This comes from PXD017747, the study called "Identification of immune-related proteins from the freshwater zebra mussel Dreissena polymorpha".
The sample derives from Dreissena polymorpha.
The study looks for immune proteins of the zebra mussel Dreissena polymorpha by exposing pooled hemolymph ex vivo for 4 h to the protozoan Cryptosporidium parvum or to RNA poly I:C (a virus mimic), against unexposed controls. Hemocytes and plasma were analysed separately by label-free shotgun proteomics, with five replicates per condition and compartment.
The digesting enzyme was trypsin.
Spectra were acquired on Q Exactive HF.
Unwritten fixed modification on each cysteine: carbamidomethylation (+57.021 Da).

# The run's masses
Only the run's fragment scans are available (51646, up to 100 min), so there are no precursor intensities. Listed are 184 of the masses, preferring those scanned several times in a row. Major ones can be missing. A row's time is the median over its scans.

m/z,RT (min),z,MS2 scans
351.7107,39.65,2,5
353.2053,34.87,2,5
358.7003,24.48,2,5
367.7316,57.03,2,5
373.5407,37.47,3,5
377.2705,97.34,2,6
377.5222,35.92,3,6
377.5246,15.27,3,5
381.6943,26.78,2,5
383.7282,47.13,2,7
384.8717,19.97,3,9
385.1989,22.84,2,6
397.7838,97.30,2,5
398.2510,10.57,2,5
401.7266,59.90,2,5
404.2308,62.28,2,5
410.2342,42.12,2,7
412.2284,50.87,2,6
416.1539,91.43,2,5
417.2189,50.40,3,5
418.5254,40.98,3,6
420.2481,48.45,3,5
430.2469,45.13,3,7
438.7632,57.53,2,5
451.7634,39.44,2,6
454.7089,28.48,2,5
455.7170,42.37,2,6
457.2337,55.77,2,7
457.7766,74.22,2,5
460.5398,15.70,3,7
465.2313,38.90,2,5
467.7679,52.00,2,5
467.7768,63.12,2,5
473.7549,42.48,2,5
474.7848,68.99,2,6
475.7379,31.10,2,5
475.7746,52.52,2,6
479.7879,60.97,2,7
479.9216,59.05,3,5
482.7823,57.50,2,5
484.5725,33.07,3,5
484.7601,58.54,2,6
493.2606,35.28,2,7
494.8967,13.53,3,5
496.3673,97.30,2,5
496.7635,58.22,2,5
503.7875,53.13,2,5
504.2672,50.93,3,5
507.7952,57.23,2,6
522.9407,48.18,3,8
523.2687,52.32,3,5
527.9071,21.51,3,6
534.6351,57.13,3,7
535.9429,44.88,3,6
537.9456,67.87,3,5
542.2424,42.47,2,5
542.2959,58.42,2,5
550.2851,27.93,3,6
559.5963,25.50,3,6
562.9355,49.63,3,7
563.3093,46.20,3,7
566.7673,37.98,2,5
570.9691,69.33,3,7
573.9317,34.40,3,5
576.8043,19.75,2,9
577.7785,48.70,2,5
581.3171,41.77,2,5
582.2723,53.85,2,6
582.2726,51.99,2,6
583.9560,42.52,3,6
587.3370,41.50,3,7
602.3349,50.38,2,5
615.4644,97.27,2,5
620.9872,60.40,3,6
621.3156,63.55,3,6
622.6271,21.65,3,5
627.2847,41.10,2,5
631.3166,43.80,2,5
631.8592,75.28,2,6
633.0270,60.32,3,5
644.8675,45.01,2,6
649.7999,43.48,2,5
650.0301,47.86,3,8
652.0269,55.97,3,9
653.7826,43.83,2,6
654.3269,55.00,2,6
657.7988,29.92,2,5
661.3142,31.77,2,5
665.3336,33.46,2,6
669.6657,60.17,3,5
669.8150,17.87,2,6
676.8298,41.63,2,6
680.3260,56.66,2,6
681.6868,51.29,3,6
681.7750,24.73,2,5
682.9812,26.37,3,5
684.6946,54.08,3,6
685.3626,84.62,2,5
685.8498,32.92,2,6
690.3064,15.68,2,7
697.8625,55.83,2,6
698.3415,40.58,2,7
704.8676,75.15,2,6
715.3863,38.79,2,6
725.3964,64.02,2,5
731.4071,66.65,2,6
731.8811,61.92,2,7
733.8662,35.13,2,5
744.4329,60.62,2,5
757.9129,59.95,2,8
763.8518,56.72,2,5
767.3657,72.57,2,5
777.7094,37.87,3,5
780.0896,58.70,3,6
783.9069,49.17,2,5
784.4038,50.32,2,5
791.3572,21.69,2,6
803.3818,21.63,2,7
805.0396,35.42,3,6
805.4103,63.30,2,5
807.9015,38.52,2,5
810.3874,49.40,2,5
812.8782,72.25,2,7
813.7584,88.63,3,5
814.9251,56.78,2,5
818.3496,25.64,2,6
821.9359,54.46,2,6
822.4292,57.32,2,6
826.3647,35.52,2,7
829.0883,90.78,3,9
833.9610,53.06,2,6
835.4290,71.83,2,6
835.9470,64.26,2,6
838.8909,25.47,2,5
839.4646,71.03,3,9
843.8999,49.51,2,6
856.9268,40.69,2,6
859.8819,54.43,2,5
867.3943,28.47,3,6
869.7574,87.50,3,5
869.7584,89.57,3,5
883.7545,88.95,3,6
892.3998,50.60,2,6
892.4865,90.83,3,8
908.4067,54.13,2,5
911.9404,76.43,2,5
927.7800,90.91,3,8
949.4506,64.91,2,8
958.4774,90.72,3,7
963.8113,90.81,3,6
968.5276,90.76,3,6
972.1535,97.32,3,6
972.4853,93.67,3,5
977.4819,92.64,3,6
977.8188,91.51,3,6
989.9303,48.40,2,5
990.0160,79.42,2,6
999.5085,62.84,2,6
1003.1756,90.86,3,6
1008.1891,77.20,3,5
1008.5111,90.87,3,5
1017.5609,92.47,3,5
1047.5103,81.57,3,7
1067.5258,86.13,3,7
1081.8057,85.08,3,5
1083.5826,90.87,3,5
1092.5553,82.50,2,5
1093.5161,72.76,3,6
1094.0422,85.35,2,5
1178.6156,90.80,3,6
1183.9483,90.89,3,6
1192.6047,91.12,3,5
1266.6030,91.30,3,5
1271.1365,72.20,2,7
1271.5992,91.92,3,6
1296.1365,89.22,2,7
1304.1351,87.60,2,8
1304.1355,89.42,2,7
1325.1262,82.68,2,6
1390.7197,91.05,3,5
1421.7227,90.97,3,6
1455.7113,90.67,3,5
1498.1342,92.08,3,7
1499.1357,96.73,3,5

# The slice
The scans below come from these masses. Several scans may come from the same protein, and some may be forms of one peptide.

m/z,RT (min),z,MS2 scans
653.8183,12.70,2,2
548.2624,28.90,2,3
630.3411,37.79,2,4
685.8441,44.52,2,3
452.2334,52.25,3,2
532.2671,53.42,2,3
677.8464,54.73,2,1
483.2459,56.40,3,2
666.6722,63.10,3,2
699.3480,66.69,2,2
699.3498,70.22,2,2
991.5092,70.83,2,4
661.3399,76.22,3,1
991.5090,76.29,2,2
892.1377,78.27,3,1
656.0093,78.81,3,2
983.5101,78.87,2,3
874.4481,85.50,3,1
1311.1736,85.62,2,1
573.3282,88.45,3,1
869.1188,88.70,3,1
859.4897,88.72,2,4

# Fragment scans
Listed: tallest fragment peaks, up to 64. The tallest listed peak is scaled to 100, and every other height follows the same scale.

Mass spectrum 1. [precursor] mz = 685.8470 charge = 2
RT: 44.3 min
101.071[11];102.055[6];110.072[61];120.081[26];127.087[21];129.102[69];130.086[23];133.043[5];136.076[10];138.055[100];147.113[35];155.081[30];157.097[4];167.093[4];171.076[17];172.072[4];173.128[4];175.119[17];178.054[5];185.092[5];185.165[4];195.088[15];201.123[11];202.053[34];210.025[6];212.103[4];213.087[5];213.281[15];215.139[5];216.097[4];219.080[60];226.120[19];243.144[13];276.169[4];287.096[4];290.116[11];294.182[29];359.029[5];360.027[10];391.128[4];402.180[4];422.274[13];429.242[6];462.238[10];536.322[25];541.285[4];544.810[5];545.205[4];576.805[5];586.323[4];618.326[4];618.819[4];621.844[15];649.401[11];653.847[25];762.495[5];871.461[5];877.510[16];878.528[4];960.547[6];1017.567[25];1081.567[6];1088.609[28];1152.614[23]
Annotation:
147.11,y1+ +K
294.18,y2+ +F
422.27,y3+ +K
536.32,y4+ +N
649.40,y5+ +I
762.50,y6+ +L
877.51,y7+ +D
1081.57,y9+ +GM(ox)
541.29,y9++
1152.61,y10+ +A
576.81,y10++
219.08,b2+ +AM(ox)
290.12,b3+ +A
129.10,y1-H2O+
130.09,y1-NH3+
276.17,y2-H2O+
960.55,y8-CH4SO+
1017.57,y9-CH4SO+
1088.61,y10-CH4SO+
544.81,y10-CH4SO++
155.08,b2-CH4SO+
226.12,b3-CH4SO+
545.21,b6-CH4SO+
653.85,prec-CH4SO++
391.13,AGM(ox)D internal
120.08,Imm-F
Proposed sequence: AM(ox)AGM(ox)DLINKFK (confidence 0.99)
Protein: Vitellogenin domain-containing protein (DPMN_192633, A0A9D4BFA6)

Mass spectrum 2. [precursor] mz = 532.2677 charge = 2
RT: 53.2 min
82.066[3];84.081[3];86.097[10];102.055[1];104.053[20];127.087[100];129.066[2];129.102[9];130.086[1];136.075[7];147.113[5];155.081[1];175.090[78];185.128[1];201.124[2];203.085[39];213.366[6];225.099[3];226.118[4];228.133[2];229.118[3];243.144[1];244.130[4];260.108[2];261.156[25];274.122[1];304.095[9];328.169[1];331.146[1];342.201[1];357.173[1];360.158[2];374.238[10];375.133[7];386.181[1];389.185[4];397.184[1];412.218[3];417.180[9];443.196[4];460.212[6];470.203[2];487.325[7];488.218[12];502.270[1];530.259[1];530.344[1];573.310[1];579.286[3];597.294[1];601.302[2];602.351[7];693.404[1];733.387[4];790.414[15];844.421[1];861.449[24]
Annotation:
147.11,y1+ +K
261.16,y2+ +N
374.24,y3+ +I
487.33,y4+ +L
602.35,y5+ +D
733.39,y6+ +M
790.41,y7+ +G
861.45,y8+ +A
203.09,b2+ +AM
274.12,b3+ +A
331.15,b4+ +G
129.10,y1-H2O+
130.09,y1-NH3+
243.14,y2-H2O+
244.13,y2-NH3+
844.42,y8-NH3+
175.09,a2+
129.07,AG internal
201.12,DL-CO internal
228.13,IN internal
229.12,DL internal
260.11,MAG internal
304.10,GMD internal
342.20,DLI internal
360.16,MDL internal
375.13,AGMD internal
417.18,GMDL internal
84.08,Imm-K-NH3
86.10,Imm-L/I
104.05,Imm-M
Proposed sequence: AMAGMDLINK (confidence 0.99)
Protein: Vitellogenin domain-containing protein (DPMN_192633, A0A9D4BFA6)

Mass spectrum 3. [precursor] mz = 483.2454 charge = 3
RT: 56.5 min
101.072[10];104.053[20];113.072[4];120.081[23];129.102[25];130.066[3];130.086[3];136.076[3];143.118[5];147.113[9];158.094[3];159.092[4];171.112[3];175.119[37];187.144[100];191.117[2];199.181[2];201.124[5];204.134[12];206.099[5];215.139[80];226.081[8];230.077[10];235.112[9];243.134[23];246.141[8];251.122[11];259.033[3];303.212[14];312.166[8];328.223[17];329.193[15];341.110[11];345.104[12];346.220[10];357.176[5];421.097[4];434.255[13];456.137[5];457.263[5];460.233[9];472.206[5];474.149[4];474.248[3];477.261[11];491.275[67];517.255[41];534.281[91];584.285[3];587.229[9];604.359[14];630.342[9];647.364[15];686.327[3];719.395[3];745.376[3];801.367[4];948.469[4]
Annotation:
175.12,y1+ +R
346.22,y2+ +K(carb)
477.26,y3+ +M
534.28,y4+ +G
647.36,y5+ +L
215.14,b2+ +TL
328.22,b3+ +L
457.26,b4+ +E
686.33,b6+ +ND
801.37,b7+ +D
158.09,y1-NH3+
329.19,y2-NH3+
460.23,y3-NH3+
517.26,y4-NH3+
630.34,y5-NH3+
745.38,y6-NH3+
187.14,a2+
143.12,LG-CO internal
171.11,LG internal
230.08,ND internal
243.13,LE internal
345.10,NDD internal
357.18,LEN internal
472.21,LEND internal
474.15,ENDD internal
104.05,Imm-M
Proposed sequence: TLLENDDLGMK(carb)R (confidence 0.90)
Protein: Vitellogenin domain-containing protein (DPMN_192633, A0A9D4BFA6)

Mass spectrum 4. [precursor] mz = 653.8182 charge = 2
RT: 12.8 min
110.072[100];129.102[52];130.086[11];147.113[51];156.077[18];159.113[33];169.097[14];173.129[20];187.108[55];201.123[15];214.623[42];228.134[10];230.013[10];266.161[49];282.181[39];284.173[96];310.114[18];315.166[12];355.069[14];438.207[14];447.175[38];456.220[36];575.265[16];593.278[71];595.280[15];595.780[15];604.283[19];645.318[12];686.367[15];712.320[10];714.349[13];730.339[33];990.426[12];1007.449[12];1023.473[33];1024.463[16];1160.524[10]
Annotation:
147.11,y1+ +K
284.17,y2+ +H
456.22,y4+ +GD
593.28,y5+ +H
730.34,y6+ +H
1007.45,y8+ +NY
604.28,y10++ +SL
187.11,b2+ +VS
714.35,b6+
1023.47,b9+ +HGD
1160.52,b10+ +H
129.10,y1-H2O+
130.09,y1-NH3+
266.16,y2-H2O+
438.21,y4-H2O+
575.27,y5-H2O+
712.32,y6-H2O+
990.43,y8-NH3+
595.28,y10-H2O++
169.10,b2-H2O+
282.18,b3-H2O+
159.11,a2+
686.37,a6+
173.13,SL-CO internal
201.12,SL internal
228.13,LN internal
310.11,HGD internal
315.17,SLN internal
447.18,HHGD internal
110.07,Imm-H
595.78,y10-H2O++ M+1
Proposed sequence: VSLNYHHGDHK (confidence 0.99)
Protein: Vitellogenin domain-containing protein (DPMN_192633, A0A9D4BFA6)

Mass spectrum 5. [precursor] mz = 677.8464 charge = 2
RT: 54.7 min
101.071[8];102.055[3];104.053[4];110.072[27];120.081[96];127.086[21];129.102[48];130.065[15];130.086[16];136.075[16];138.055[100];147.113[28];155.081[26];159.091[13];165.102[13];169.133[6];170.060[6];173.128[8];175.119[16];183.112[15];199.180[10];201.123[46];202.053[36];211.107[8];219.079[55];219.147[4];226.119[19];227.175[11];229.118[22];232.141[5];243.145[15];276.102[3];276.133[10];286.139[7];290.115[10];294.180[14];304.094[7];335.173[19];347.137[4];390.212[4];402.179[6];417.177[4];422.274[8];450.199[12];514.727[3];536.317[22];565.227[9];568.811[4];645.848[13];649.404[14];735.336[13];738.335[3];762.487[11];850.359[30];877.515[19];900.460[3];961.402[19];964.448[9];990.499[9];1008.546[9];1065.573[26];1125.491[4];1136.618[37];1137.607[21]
Against scan 1, this peptide measures about 16.00 Da lighter. The peaks in common include scan 1's b3+, y1+, y2+, y3+, y4+, y5+, y6+ and y7+. Shifted by that mass, divided by the ion's charge: that scan's y9+ to 1065.57, y10+ to 1136.62, y10++ to 568.81.
Annotation:
147.11,y1+ +K
294.18,y2+ +F
422.27,y3+ +K
536.32,y4+ +N
649.40,y5+ +I
762.49,y6+ +L
877.52,y7+ +D
1008.55,y8+ +M
1065.57,y9+ +G
1136.62,y10+ +A
568.81,y10++
219.08,b2+ +AM(ox)
290.12,b3+ +A
347.14,b4+ +G
129.10,y1-H2O+
130.09,y1-NH3+
155.08,b2-CH4SO+
226.12,b3-CH4SO+
645.85,prec-CH4SO++
276.10,M(ox)AG internal
304.09,GMD internal
390.21,NKF internal
417.18,GMDL internal
104.05,Imm-M
120.08,Imm-F
Proposed sequence: AM(ox)AGMDLINKFK (confidence 0.99)
Protein: Vitellogenin domain-containing protein (DPMN_192633, A0A9D4BFA6)

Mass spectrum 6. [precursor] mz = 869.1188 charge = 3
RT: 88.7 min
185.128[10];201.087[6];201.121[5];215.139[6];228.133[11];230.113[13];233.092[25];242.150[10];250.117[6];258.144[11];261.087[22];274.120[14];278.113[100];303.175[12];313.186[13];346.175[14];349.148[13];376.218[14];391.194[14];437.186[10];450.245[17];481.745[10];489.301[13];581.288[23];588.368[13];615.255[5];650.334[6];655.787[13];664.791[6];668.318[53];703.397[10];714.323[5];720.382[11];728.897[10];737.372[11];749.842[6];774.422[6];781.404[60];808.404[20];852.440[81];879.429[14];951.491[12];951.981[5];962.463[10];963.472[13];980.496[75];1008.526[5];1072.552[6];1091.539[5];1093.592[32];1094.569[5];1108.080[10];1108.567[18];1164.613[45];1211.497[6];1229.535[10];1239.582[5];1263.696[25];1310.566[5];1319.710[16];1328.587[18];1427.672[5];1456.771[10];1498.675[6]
Annotation:
376.22,y3+ +TQK
489.30,y4+ +L
588.37,y5+ +V
703.40,y6+ +D
774.42,y7+ +A
1319.71,y12+
1456.77,y13+ +H
728.90,y13++
951.49,y17++
1072.55,y19++ +EL
1108.08,y20++ +A
1164.61,y21++ +I
278.11,b2+ +YN
391.19,b3+ +I
951.98,b17++
258.14,y2-NH3+
720.38,y13-NH3++
261.09,b2-NH3+
250.12,a2+
Proposed sequence: YNIAELSINMHGFDLLADVLTQK (confidence 0.99)
Protein: Vitellogenin domain-containing protein (DPMN_192633, A0A9D4BFA6)
Further peaks fit a co-eluting peptide: NSFGGFSSTQDTVVALQALSM(ox)FGAR (3+), giving y3+ 303.18, b3+ 349.15, y4+ 450.25, b15+ 1498.68

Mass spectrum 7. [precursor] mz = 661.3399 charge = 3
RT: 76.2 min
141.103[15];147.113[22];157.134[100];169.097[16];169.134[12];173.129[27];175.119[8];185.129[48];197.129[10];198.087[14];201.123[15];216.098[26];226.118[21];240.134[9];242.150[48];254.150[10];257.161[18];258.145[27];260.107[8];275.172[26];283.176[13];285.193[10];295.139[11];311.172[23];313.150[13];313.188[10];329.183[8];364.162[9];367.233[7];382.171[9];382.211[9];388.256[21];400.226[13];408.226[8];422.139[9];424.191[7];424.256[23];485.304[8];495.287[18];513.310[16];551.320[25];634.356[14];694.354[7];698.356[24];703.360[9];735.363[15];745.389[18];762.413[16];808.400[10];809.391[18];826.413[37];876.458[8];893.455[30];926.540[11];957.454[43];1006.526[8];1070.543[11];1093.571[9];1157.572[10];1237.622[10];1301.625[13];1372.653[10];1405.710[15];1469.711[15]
Annotation:
147.11,y1+ +K
275.17,y2+ +Q
388.26,y3+ +L
551.32,y4+ +Y
698.36,y5+ +M(ox)
826.41,y6+ +Q
957.45,y7+ +M
1070.54,y8+ +L
1157.57,y9+ +S
1301.63,y11+ +GS
1372.65,y12+ +A
1469.71,y13+ +P
735.36,y13++
185.13,b2+ +AL
242.15,b3+ +G
313.19,b4+ +A
257.16,y2-H2O+
258.15,y2-NH3+
634.36,y5-CH4SO+
762.41,y6-CH4SO+
809.39,y6-NH3+
893.46,y7-CH4SO+
1093.57,y9-CH4SO+
1237.62,y11-CH4SO+
1405.71,y13-CH4SO+
703.36,y13-CH4SO++
382.21,b5-H2O+
157.13,a2+
285.19,a4+
141.10,PA-CO internal
169.10,PA internal
173.13,SL-CO internal
198.09,GAS-H2O internal
201.12,SL internal
216.10,GAS internal
226.12,PAG internal
260.11,MQ internal
313.15,PAGS internal
329.18,LGAS internal
424.19,M(ox)YL internal
Proposed sequence: ALGASLPAGSSLMQM(ox)YLQK (confidence 0.99)
Protein: Vitellogenin domain-containing protein (DPMN_192633, A0A9D4BFA6)

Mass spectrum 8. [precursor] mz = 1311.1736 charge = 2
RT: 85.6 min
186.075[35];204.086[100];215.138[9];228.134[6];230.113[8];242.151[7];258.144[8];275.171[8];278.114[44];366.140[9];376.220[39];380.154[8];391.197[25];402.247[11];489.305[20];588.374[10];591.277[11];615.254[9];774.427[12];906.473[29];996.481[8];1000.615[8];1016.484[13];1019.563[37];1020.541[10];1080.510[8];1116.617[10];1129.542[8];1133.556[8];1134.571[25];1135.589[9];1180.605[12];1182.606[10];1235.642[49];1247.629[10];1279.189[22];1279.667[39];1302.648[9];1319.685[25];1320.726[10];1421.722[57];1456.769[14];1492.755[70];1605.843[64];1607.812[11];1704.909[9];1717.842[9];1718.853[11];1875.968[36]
Relative to scan 6, the neutral mass is about 16.00 Da heavier. Shared peaks include that scan's b2+, b3+, y3+, y4+, y5+, y7+ and y13+.
Annotation:
275.17,y2+ +QK
376.22,y3+ +T
489.31,y4+ +L
588.37,y5+ +V
774.43,y7+ +AD
1000.62,y9+ +LL
1456.77,y13+
1717.84,y15+ +NM(ox)
278.11,b2+ +YN
391.20,b3+ +I
591.28,b5+ +AE
258.14,y2-NH3+
1302.65,prec-NH3++
1718.85,y15+ M+1
Proposed sequence: YNIAELSINM(ox)HGFDLLADVLTQK (confidence 0.99)
Protein: Vitellogenin domain-containing protein (DPMN_192633, A0A9D4BFA6)

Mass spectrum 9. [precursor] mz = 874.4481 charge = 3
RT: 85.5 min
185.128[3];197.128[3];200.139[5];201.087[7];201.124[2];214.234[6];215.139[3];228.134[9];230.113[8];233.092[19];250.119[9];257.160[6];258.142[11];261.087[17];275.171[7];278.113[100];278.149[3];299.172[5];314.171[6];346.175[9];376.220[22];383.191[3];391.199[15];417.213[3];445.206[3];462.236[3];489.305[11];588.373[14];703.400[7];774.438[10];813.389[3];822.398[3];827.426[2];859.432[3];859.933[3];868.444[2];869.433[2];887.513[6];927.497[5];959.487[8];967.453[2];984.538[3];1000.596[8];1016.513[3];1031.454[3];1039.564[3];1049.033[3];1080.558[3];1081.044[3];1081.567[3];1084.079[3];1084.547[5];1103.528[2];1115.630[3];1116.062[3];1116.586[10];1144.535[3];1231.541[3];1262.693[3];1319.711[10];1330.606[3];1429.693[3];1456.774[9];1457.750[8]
Same neutral mass as scan 8, in a different charge state and at about the same time. Recurring here: scan 8's b3+, y2+, y3+, y4+, y5+, y7+, y9+ and y13+.
Annotation:
275.17,y2+ +QK
376.22,y3+ +T
489.31,y4+ +L
588.37,y5+ +V
703.40,y6+ +D
774.44,y7+ +A
887.51,y8+ +L
1000.60,y9+ +L
1115.63,y10+ +D
1262.69,y11+ +F
1319.71,y12+ +G
1456.77,y13+ +H
859.43,y15++ +NM(ox)
959.49,y17++ +SI
1080.56,y19++ +EL
1116.06,y20++ +A
278.11,b2+ +YN
391.20,b3+ +I
462.24,b4+ +A
257.16,y2-H2O+
258.14,y2-NH3+
927.50,y17-CH4SO++
1084.08,y20-CH4SO++
261.09,b2-NH3+
445.21,b4-NH3+
250.12,a2+
868.44,prec-H2O+++
185.13,IA internal
197.13,LT-H2O internal
200.14,NI-CO internal
201.09,AE internal
201.12,LS internal
215.14,LT internal
228.13,NI internal
230.11,TQ internal
299.17,NIA internal
314.17,IAE internal
859.93,y15++ M+1
Proposed sequence: YNIAELSINM(ox)HGFDLLADVLTQK (confidence 0.99)
Protein: Vitellogenin domain-containing protein (DPMN_192633, A0A9D4BFA6)

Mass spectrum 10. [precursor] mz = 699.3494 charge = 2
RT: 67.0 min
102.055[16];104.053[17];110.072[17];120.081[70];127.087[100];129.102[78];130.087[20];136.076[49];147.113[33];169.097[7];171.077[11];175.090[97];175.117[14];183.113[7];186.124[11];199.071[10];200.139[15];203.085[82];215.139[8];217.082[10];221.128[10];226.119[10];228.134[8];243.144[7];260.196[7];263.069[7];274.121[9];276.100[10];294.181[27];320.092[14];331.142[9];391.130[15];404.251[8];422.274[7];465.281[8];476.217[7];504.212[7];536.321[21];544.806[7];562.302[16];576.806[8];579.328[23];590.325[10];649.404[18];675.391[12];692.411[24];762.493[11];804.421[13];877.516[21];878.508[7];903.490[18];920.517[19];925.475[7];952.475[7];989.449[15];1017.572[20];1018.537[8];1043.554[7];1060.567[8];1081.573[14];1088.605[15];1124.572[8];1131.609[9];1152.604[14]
Relative to scan 5, this peptide measures about 43.01 Da heavier. Shared peaks include scan 5's y1+ and y2+. Shifted by that mass: scan 5's y3+ to 465.28, y4+ to 579.33, y5+ to 692.41, y7+ to 920.52.
Annotation:
147.11,y1+ +K
294.18,y2+ +F
465.28,y3+ +K(carb)
579.33,y4+ +N
692.41,y5+ +I
920.52,y7+ +DL
1124.57,y9+ +GM(ox)
203.09,b2+ +AM
274.12,b3+ +A
331.14,b4+ +G
129.10,y1-H2O+
130.09,y1-NH3+
562.30,y4-NH3+
675.39,y5-NH3+
903.49,y7-NH3+
1131.61,y10-CH4SO+
175.09,a2+
200.14,IN-CO internal
228.13,IN internal
263.07,M(ox)D internal
276.10,AGM(ox) internal
320.09,GM(ox)D internal
391.13,AGM(ox)D internal
104.05,Imm-M
120.08,Imm-F
Proposed sequence: AMAGM(ox)DLINK(carb)FK (confidence 0.85)
Protein: Vitellogenin domain-containing protein (DPMN_192633, A0A9D4BFA6)

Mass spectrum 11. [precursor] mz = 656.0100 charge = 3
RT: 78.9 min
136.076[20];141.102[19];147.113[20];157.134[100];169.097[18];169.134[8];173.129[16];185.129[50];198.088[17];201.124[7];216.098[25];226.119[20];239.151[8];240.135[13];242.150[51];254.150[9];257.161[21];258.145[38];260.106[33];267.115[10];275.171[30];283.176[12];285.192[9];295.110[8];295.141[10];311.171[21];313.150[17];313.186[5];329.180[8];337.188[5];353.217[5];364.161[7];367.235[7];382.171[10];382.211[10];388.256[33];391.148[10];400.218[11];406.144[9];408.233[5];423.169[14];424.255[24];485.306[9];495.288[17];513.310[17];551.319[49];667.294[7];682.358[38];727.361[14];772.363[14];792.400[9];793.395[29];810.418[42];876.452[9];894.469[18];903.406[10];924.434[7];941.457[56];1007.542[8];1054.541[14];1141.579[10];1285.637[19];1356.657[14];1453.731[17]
Relative to scan 7, the neutral mass is about 15.99 Da lighter. Recurring here: scan 7's b2+, b3+, b4+, y1+, y2+, y3+ and y4+. Shifted by that mass: that scan's y5+ to 682.36, y6+ to 810.42, y7+ to 941.46, y8+ to 1054.54, y9+ to 1141.58.
Annotation:
147.11,y1+ +K
275.17,y2+ +Q
388.26,y3+ +L
551.32,y4+ +Y
682.36,y5+ +M
810.42,y6+ +Q
941.46,y7+ +M
1054.54,y8+ +L
1141.58,y9+ +S
1285.64,y11+ +GS
1356.66,y12+ +A
1453.73,y13+ +P
727.36,y13++
185.13,b2+ +AL
242.15,b3+ +G
313.19,b4+ +A
400.22,b5+ +S
513.31,b6+ +L
257.16,y2-H2O+
258.15,y2-NH3+
793.40,y6-NH3+
924.43,y7-NH3+
382.21,b5-H2O+
495.29,b6-H2O+
894.47,b11-H2O+
1007.54,b12-H2O+
157.13,a2+
285.19,a4+
485.31,a6+
141.10,PA-CO internal
169.10,PA internal
173.13,SL-CO internal
198.09,GAS-H2O internal
201.12,SL internal
216.10,GAS internal
226.12,PAG internal
260.11,MQ internal
267.12,MY-CO internal
295.11,MY internal
313.15,PAGS internal
329.18,LGAS internal
391.15,MQM internal
423.17,QMY internal
136.08,Imm-Y
Proposed sequence: ALGASLPAGSSLMQMYLQK (confidence 0.99)
Protein: Vitellogenin domain-containing protein (DPMN_192633, A0A9D4BFA6)

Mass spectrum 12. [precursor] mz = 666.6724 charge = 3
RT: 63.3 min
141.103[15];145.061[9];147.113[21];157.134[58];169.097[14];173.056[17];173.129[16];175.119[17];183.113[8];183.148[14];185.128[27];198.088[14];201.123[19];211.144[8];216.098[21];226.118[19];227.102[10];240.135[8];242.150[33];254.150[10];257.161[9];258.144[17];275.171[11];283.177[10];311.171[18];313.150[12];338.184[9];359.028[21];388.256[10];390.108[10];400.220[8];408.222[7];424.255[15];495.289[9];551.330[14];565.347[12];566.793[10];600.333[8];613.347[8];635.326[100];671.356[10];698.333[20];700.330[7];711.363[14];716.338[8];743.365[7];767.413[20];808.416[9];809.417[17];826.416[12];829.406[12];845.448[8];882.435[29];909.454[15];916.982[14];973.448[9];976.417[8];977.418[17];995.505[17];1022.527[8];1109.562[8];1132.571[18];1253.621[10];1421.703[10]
Against scan 7, this peptide measures about 16.00 Da heavier. The peaks in common include scan 7's b2+, b3+, y1+, y2+, y3+ and y6+. Shifted by that mass, divided by the ion's charge: that scan's y7+ to 973.45, y13++ to 743.37.
Annotation:
147.11,y1+ +K
275.17,y2+ +Q
388.26,y3+ +L
826.42,y6+ +QM(ox)Y
973.45,y7+ +M(ox)
743.37,y13++
185.13,b2+ +AL
242.15,b3+ +G
400.22,b5+ +AS
257.16,y2-H2O+
258.14,y2-NH3+
909.45,y7-CH4SO+
1109.56,y9-CH4SO+
1253.62,y11-CH4SO+
1421.70,y13-CH4SO+
711.36,y13-CH4SO++
495.29,b6-H2O+
157.13,a2+
198.09,GAS-H2O internal
216.10,GAS internal
226.12,PAG internal
313.15,PAGS internal
Proposed sequence: ALGASLPAGSSLM(ox)QM(ox)YLQK (confidence 0.99)
Protein: Vitellogenin domain-containing protein (DPMN_192633, A0A9D4BFA6)

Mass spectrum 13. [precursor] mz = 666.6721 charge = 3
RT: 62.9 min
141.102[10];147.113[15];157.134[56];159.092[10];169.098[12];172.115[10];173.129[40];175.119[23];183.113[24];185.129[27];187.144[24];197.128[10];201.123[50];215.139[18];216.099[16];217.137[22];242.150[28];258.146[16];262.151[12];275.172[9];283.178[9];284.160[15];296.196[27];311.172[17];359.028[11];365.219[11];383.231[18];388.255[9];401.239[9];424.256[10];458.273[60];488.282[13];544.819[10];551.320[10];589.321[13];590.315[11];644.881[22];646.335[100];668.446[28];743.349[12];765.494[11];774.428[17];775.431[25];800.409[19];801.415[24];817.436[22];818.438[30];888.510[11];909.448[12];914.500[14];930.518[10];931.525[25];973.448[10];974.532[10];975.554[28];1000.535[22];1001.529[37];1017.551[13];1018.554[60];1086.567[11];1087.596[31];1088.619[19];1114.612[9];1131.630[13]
Same precursor as scan 12 and at about the same time. The peaks in common include scan 12's b2+, b3+, y1+, y2+, y3+ and y7+.
Annotation:
147.11,y1+ +K
275.17,y2+ +Q
388.26,y3+ +L
551.32,y4+ +Y
973.45,y7+ +M(ox)QM(ox)
185.13,b2+ +AL
242.15,b3+ +G
258.15,y2-NH3+
909.45,y7-CH4SO+
157.13,a2+
Proposed sequence: ALGASLPAGSSLM(ox)QM(ox)YLQK (confidence 0.90)
Protein: Vitellogenin domain-containing protein (DPMN_192633, A0A9D4BFA6)

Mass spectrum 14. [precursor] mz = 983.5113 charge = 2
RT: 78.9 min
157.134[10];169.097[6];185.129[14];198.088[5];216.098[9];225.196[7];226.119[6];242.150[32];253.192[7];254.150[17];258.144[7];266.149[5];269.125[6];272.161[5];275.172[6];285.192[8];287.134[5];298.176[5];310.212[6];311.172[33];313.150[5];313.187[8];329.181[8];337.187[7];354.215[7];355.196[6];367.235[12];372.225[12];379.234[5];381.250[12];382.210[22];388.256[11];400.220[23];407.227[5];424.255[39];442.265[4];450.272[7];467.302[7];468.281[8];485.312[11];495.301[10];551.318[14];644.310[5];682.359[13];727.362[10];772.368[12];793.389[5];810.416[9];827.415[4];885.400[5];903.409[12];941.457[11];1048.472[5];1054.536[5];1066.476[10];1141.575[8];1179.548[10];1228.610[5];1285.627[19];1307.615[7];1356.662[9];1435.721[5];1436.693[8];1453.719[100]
Same neutral mass as scan 11, at another charge and at about the same time. Recurring here: scan 11's y6+, y7+, y8+, y9+, y11+, y12+, y13+ and y13++.
Annotation:
275.17,y2+ +QK
388.26,y3+ +L
551.32,y4+ +Y
682.36,y5+ +M
810.42,y6+ +Q
941.46,y7+ +M
1054.54,y8+ +L
1141.58,y9+ +S
1228.61,y10+ +S
1285.63,y11+ +G
1356.66,y12+ +A
1453.72,y13+ +P
727.36,y13++
827.42,y15++ +SL
185.13,b2+ +AL
242.15,b3+ +G
313.19,b4+ +A
400.22,b5+ +S
258.14,y2-NH3+
793.39,y6-NH3+
1436.69,y13-NH3+
382.21,b5-H2O+
157.13,a2+
285.19,a4+
372.23,a5+
169.10,PA internal
198.09,GAS-H2O internal
216.10,GAS internal
226.12,PAG internal
254.15,ASL-H2O internal
272.16,ASL internal
298.18,SLP internal
313.15,PAGS internal
329.18,LGAS internal
Proposed sequence: ALGASLPAGSSLMQMYLQK (confidence 0.99)
Protein: Vitellogenin domain-containing protein (DPMN_192633, A0A9D4BFA6)

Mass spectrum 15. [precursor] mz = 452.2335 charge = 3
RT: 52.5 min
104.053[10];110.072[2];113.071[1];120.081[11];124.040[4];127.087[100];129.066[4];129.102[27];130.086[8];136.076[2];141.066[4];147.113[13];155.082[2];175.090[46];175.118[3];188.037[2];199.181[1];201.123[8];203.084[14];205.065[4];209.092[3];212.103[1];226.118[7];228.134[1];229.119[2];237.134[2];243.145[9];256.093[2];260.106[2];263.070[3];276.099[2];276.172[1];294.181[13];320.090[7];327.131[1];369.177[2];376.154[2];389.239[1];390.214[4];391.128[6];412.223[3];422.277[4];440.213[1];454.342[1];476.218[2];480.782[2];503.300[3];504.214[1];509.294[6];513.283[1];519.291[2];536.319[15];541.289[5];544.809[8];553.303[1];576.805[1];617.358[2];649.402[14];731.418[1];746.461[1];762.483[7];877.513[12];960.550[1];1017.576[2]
Same neutral mass as scan 5, in a different charge state, but 2 min earlier. A modification may sit on another residue here, which would move the fragments between the two sites. The peaks in common include that scan's y1+, y2+, y3+, y4+, y5+, y6+ and y7+.
Annotation:
147.11,y1+ +K
294.18,y2+ +F
422.28,y3+ +K
536.32,y4+ +N
649.40,y5+ +I
762.48,y6+ +L
877.51,y7+ +D
541.29,y9++ +GM(ox)
576.81,y10++ +A
203.08,b2+ +AM
129.10,y1-H2O+
130.09,y1-NH3+
276.17,y2-H2O+
519.29,y4-NH3+
960.55,y8-CH4SO+
1017.58,y9-CH4SO+
544.81,y10-CH4SO++
175.09,a2+
129.07,AG internal
201.12,DL-CO internal
205.07,GM(ox) internal
228.13,IN internal
229.12,DL internal
243.15,NK internal
260.11,MAG internal
263.07,M(ox)D internal
276.10,AGM(ox) internal
320.09,GM(ox)D internal
376.15,M(ox)DL internal
390.21,NKF internal
391.13,AGM(ox)D internal
503.30,INKF internal
104.05,Imm-M
120.08,Imm-F
Proposed sequence: AMAGM(ox)DLINKFK (confidence 0.99)
Protein: Vitellogenin domain-containing protein (DPMN_192633, A0A9D4BFA6)

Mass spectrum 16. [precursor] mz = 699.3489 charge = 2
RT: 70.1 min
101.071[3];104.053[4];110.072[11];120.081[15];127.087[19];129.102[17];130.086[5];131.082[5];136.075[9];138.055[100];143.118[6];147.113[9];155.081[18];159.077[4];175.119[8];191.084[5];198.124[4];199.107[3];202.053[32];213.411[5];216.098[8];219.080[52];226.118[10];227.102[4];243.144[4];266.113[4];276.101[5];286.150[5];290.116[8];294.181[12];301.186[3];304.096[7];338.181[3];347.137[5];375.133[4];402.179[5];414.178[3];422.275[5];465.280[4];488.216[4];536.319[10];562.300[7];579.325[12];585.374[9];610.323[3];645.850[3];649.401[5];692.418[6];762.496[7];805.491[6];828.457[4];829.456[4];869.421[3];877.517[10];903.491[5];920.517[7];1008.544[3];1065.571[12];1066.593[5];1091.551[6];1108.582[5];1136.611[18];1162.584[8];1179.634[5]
The same precursor as scan 10, but 3 min later. A modification may sit on another residue here, which would move the fragments between the two sites. Shared peaks include that scan's y1+, y2+, y3+, y4+ and y7+.
Annotation:
147.11,y1+ +K
294.18,y2+ +F
465.28,y3+ +K(carb)
579.33,y4+ +N
805.49,y6+ +LI
920.52,y7+ +D
1108.58,y9+ +GM
219.08,b2+ +AM(ox)
290.12,b3+ +A
347.14,b4+ +G
129.10,y1-H2O+
130.09,y1-NH3+
562.30,y4-NH3+
903.49,y7-NH3+
1091.55,y9-NH3+
1162.58,y10-NH3+
155.08,b2-CH4SO+
226.12,b3-CH4SO+
414.18,b5-CH4SO+
869.42,b9-CH4SO+
191.08,a2+
276.10,M(ox)AG internal
304.10,GMD internal
375.13,AGMD internal
104.05,Imm-M
120.08,Imm-F
Proposed sequence: AM(ox)AGMDLINK(carb)FK (confidence 0.90)
Protein: Vitellogenin domain-containing protein (DPMN_192633, A0A9D4BFA6)

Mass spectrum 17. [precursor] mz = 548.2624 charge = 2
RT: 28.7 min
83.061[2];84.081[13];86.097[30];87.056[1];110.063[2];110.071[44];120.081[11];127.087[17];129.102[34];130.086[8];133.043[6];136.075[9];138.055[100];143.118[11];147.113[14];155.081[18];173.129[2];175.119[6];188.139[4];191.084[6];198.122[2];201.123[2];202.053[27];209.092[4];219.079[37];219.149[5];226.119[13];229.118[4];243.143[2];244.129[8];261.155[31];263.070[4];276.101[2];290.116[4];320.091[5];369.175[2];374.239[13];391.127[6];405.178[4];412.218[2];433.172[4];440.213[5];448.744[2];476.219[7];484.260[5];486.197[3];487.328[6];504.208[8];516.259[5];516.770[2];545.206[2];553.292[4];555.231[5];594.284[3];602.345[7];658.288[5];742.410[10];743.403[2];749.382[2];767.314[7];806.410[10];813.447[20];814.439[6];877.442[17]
Compared with scan 2, this peptide measures about 31.99 Da heavier. Recurring here: that scan's y1+, y2+, y3+ and y5+.
Annotation:
147.11,y1+ +K
261.16,y2+ +N
374.24,y3+ +I
602.35,y5+ +DL
749.38,y6+ +M(ox)
806.41,y7+ +G
877.44,y8+ +A
219.08,b2+ +AM(ox)
290.12,b3+ +A
129.10,y1-H2O+
130.09,y1-NH3+
243.14,y2-H2O+
244.13,y2-NH3+
742.41,y7-CH4SO+
813.45,y8-CH4SO+
155.08,b2-CH4SO+
226.12,b3-CH4SO+
658.29,b7-CH4SO+
191.08,a2+
516.26,prec-CH4SO++
276.10,M(ox)AG internal
320.09,GM(ox)D internal
391.13,AGM(ox)D internal
433.17,GM(ox)DL internal
84.08,Imm-K-NH3
86.10,Imm-L/I
87.06,Imm-N
Proposed sequence: AM(ox)AGM(ox)DLINK (confidence 0.99)
Protein: Vitellogenin domain-containing protein (DPMN_192633, A0A9D4BFA6)

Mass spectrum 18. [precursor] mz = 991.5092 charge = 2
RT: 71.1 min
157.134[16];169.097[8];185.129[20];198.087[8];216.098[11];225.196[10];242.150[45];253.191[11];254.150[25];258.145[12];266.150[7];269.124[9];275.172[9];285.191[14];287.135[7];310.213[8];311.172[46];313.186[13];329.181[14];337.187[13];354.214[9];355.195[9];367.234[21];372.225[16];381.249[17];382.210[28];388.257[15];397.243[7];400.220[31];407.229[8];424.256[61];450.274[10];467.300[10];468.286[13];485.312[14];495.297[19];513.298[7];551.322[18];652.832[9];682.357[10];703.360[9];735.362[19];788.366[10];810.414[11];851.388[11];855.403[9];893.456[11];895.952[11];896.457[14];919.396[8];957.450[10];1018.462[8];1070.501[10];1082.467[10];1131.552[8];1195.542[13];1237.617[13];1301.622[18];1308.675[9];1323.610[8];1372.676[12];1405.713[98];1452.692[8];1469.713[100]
The same neutral mass as scan 7, at another charge, but 5 min earlier. A modification may sit on another residue here, which would move the fragments between the two sites. The peaks in common include that scan's y2+, y3+, y4+, y7+, y11+, y12+, y13+ and y13++.
Annotation:
275.17,y2+ +QK
388.26,y3+ +L
551.32,y4+ +Y
682.36,y5+ +M
810.41,y6+ +Q
957.45,y7+ +M(ox)
1301.62,y11+
1372.68,y12+ +A
1469.71,y13+ +P
735.36,y13++
185.13,b2+ +AL
242.15,b3+ +G
313.19,b4+ +A
400.22,b5+ +S
513.30,b6+ +L
258.15,y2-NH3+
893.46,y7-CH4SO+
1237.62,y11-CH4SO+
1405.71,y13-CH4SO+
1452.69,y13-NH3+
703.36,y13-CH4SO++
382.21,b5-H2O+
495.30,b6-H2O+
157.13,a2+
285.19,a4+
372.23,a5+
485.31,a6+
198.09,GAS-H2O internal
216.10,GAS internal
329.18,LGAS internal
Proposed sequence: ALGASLPAGSSLM(ox)QMYLQK (confidence 0.99)
Protein: Vitellogenin domain-containing protein (DPMN_192633, A0A9D4BFA6)

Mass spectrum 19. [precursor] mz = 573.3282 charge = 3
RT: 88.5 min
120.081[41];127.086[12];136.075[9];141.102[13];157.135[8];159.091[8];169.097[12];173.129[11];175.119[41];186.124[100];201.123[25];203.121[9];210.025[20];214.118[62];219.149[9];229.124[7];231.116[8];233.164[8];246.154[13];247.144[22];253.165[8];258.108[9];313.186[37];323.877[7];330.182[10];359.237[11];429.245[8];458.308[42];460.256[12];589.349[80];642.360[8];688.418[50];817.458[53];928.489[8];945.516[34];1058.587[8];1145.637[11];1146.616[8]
Annotation:
175.12,y1+ +R
246.15,y2+ +A
359.24,y3+ +L
458.31,y4+ +V
589.35,y5+ +M
688.42,y6+ +V
817.46,y7+ +E
945.52,y8+ +Q
1058.59,y9+ +I
1145.64,y10+ +S
214.12,b2+ +NV
313.19,b3+ +V
460.26,b4+ +F
928.49,y8-NH3+
642.36,b6-H2O+
186.12,a2+
173.13,IS-CO internal
201.12,IS internal
203.12,VM-CO internal
219.15,VF-CO internal
231.12,VM internal
247.14,VF internal
258.11,QE internal
330.18,VMV internal
120.08,Imm-F
Proposed sequence: NVVFISIQEVMVLAR (confidence 0.99)
Protein: Vitellogenin domain-containing protein (DPMN_192633, A0A9D4BFA6)

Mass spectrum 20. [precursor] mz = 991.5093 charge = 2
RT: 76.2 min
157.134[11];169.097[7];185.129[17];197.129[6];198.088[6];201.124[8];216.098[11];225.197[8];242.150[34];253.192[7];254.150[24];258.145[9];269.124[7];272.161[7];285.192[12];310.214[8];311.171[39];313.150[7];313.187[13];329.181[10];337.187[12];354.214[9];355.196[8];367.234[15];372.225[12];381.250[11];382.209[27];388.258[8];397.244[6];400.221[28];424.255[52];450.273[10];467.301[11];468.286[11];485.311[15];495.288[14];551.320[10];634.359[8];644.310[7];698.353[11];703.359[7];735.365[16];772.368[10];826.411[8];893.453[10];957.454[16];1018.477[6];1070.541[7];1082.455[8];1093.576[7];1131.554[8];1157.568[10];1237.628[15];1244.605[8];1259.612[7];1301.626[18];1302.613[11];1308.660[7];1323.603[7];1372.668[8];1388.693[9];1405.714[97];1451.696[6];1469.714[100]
The same precursor as scan 18, but 5 min later. A modification may sit on another residue here, which would move the fragments between the two sites. Recurring here: scan 18's b5+, y3+, y4+, y7+, y11+, y12+, y13+ and y13++.
Annotation:
388.26,y3+ +LQK
551.32,y4+ +Y
698.35,y5+ +M(ox)
826.41,y6+ +Q
957.45,y7+ +M
1070.54,y8+ +L
1157.57,y9+ +S
1244.61,y10+ +S
1301.63,y11+ +G
1372.67,y12+ +A
1469.71,y13+ +P
735.37,y13++
185.13,b2+ +AL
242.15,b3+ +G
313.19,b4+ +A
400.22,b5+ +S
258.15,y2-NH3+
634.36,y5-CH4SO+
893.45,y7-CH4SO+
1093.58,y9-CH4SO+
1237.63,y11-CH4SO+
1308.66,y12-CH4SO+
1405.71,y13-CH4SO+
1451.70,y13-H2O+
703.36,y13-CH4SO++
382.21,b5-H2O+
495.29,b6-H2O+
157.13,a2+
285.19,a4+
372.23,a5+
169.10,PA internal
198.09,GAS-H2O internal
201.12,SL internal
216.10,GAS internal
254.15,ASL-H2O internal
272.16,ASL internal
313.15,PAGS internal
329.18,LGAS internal
Proposed sequence: ALGASLPAGSSLMQM(ox)YLQK (confidence 0.99)
Protein: Vitellogenin domain-containing protein (DPMN_192633, A0A9D4BFA6)

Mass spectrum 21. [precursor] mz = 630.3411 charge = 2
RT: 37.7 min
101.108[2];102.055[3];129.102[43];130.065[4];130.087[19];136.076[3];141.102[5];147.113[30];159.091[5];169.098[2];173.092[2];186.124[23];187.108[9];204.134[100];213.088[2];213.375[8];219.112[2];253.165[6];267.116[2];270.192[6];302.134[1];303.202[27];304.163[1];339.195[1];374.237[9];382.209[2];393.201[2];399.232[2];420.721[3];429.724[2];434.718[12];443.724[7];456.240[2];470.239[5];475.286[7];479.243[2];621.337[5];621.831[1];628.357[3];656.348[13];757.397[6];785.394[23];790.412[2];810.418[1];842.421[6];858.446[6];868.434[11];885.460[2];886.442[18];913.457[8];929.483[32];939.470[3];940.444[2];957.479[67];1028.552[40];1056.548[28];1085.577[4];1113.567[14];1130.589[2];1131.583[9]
Annotation: no assignments
Proposed sequence: no confident match

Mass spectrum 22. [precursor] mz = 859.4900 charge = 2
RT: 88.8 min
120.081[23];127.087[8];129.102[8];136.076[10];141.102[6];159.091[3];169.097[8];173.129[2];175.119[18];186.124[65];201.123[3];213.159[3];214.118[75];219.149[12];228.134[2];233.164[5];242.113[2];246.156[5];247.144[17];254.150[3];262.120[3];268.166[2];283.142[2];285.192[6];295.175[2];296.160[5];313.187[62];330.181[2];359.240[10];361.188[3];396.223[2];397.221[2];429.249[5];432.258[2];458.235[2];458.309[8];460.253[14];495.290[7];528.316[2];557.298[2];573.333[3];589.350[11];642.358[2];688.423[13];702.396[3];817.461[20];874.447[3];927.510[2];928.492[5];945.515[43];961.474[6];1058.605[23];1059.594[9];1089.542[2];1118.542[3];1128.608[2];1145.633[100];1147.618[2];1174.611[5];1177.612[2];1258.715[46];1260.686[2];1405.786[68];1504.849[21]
The same neutral mass as scan 19, at another charge and at about the same time. Shared peaks include scan 19's y3+, y4+, y5+, y6+, y7+, y8+, y9+ and y10+.
Annotation:
175.12,y1+ +R
246.16,y2+ +A
359.24,y3+ +L
458.31,y4+ +V
589.35,y5+ +M
688.42,y6+ +V
817.46,y7+ +E
945.52,y8+ +Q
1058.61,y9+ +I
1145.63,y10+ +S
1258.72,y11+ +I
1405.79,y12+ +F
1504.85,y13+ +V
214.12,b2+ +NV
313.19,b3+ +V
460.25,b4+ +F
573.33,b5+ +I
927.51,y8-H2O+
928.49,y8-NH3+
1128.61,y10-NH3+
295.18,b3-H2O+
296.16,b3-NH3+
642.36,b6-H2O+
186.12,a2+
285.19,a3+
432.26,a4+
173.13,IS-CO internal
201.12,IS internal
213.16,VL internal
219.15,VF-CO internal
247.14,VF internal
330.18,VMV internal
120.08,Imm-F
Proposed sequence: NVVFISIQEVMVLAR (confidence 0.99)
Protein: Vitellogenin domain-containing protein (DPMN_192633, A0A9D4BFA6)

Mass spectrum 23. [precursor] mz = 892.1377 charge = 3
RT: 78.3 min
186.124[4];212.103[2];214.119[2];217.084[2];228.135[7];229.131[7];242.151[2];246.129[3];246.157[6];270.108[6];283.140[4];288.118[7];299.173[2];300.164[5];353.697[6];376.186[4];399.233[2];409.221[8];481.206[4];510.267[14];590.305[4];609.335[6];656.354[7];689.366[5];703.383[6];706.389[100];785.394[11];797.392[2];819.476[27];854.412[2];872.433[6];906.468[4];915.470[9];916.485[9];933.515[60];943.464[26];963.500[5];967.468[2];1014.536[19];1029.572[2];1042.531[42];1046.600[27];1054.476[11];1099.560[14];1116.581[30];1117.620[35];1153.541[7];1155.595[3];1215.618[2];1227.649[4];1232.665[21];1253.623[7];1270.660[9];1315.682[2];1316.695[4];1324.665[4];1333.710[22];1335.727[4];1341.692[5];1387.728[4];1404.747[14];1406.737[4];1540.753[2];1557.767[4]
Annotation: no assignments
Proposed sequence: not identified

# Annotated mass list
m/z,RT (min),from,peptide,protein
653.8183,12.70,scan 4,VSLNYHHGDHK,Vitellogenin domain-containing protein (A0A9D4BFA6)
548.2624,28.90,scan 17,AM(ox)AGM(ox)DLINK,Vitellogenin domain-containing protein (A0A9D4BFA6)
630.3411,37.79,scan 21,unassigned,-
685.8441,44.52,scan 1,AM(ox)AGM(ox)DLINKFK,Vitellogenin domain-containing protein (A0A9D4BFA6)
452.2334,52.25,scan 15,AMAGM(ox)DLINKFK,Vitellogenin domain-containing protein (A0A9D4BFA6)
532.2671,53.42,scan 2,AMAGMDLINK,Vitellogenin domain-containing protein (A0A9D4BFA6)
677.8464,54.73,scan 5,AM(ox)AGMDLINKFK,Vitellogenin domain-containing protein (A0A9D4BFA6)
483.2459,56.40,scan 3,TLLENDDLGMK(carb)R,Vitellogenin domain-containing protein (A0A9D4BFA6)
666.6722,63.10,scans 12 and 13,ALGASLPAGSSLM(ox)QM(ox)YLQK,Vitellogenin domain-containing protein (A0A9D4BFA6)
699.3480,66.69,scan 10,AMAGM(ox)DLINK(carb)FK,Vitellogenin domain-containing protein (A0A9D4BFA6)
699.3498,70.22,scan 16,AM(ox)AGMDLINK(carb)FK,Vitellogenin domain-containing protein (A0A9D4BFA6)
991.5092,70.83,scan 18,ALGASLPAGSSLM(ox)QMYLQK,Vitellogenin domain-containing protein (A0A9D4BFA6)
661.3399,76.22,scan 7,ALGASLPAGSSLMQM(ox)YLQK,Vitellogenin domain-containing protein (A0A9D4BFA6)
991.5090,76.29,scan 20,ALGASLPAGSSLMQM(ox)YLQK,Vitellogenin domain-containing protein (A0A9D4BFA6)
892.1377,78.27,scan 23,unassigned,-
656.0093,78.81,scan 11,ALGASLPAGSSLMQMYLQK,Vitellogenin domain-containing protein (A0A9D4BFA6)
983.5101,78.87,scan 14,ALGASLPAGSSLMQMYLQK,Vitellogenin domain-containing protein (A0A9D4BFA6)
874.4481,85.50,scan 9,YNIAELSINM(ox)HGFDLLADVLTQK,Vitellogenin domain-containing protein (A0A9D4BFA6)
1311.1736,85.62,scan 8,YNIAELSINM(ox)HGFDLLADVLTQK,Vitellogenin domain-containing protein (A0A9D4BFA6)
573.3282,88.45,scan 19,NVVFISIQEVMVLAR,Vitellogenin domain-containing protein (A0A9D4BFA6)
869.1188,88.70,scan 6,YNIAELSINMHGFDLLADVLTQK,Vitellogenin domain-containing protein (A0A9D4BFA6)
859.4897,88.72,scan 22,NVVFISIQEVMVLAR,Vitellogenin domain-containing protein (A0A9D4BFA6)

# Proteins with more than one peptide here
- Scans 1, 2, 3, 4, 5, 6, 7, 8, 9, 10, 11, 12, 13, 14, 15, 16, 17, 18, 19, 20 and 22: 7 peptides of Vitellogenin domain-containing protein (DPMN_192633, A0A9D4BFA6). These scans cover residues 640-651, 718-751 and 819-864 of its 1555 residues.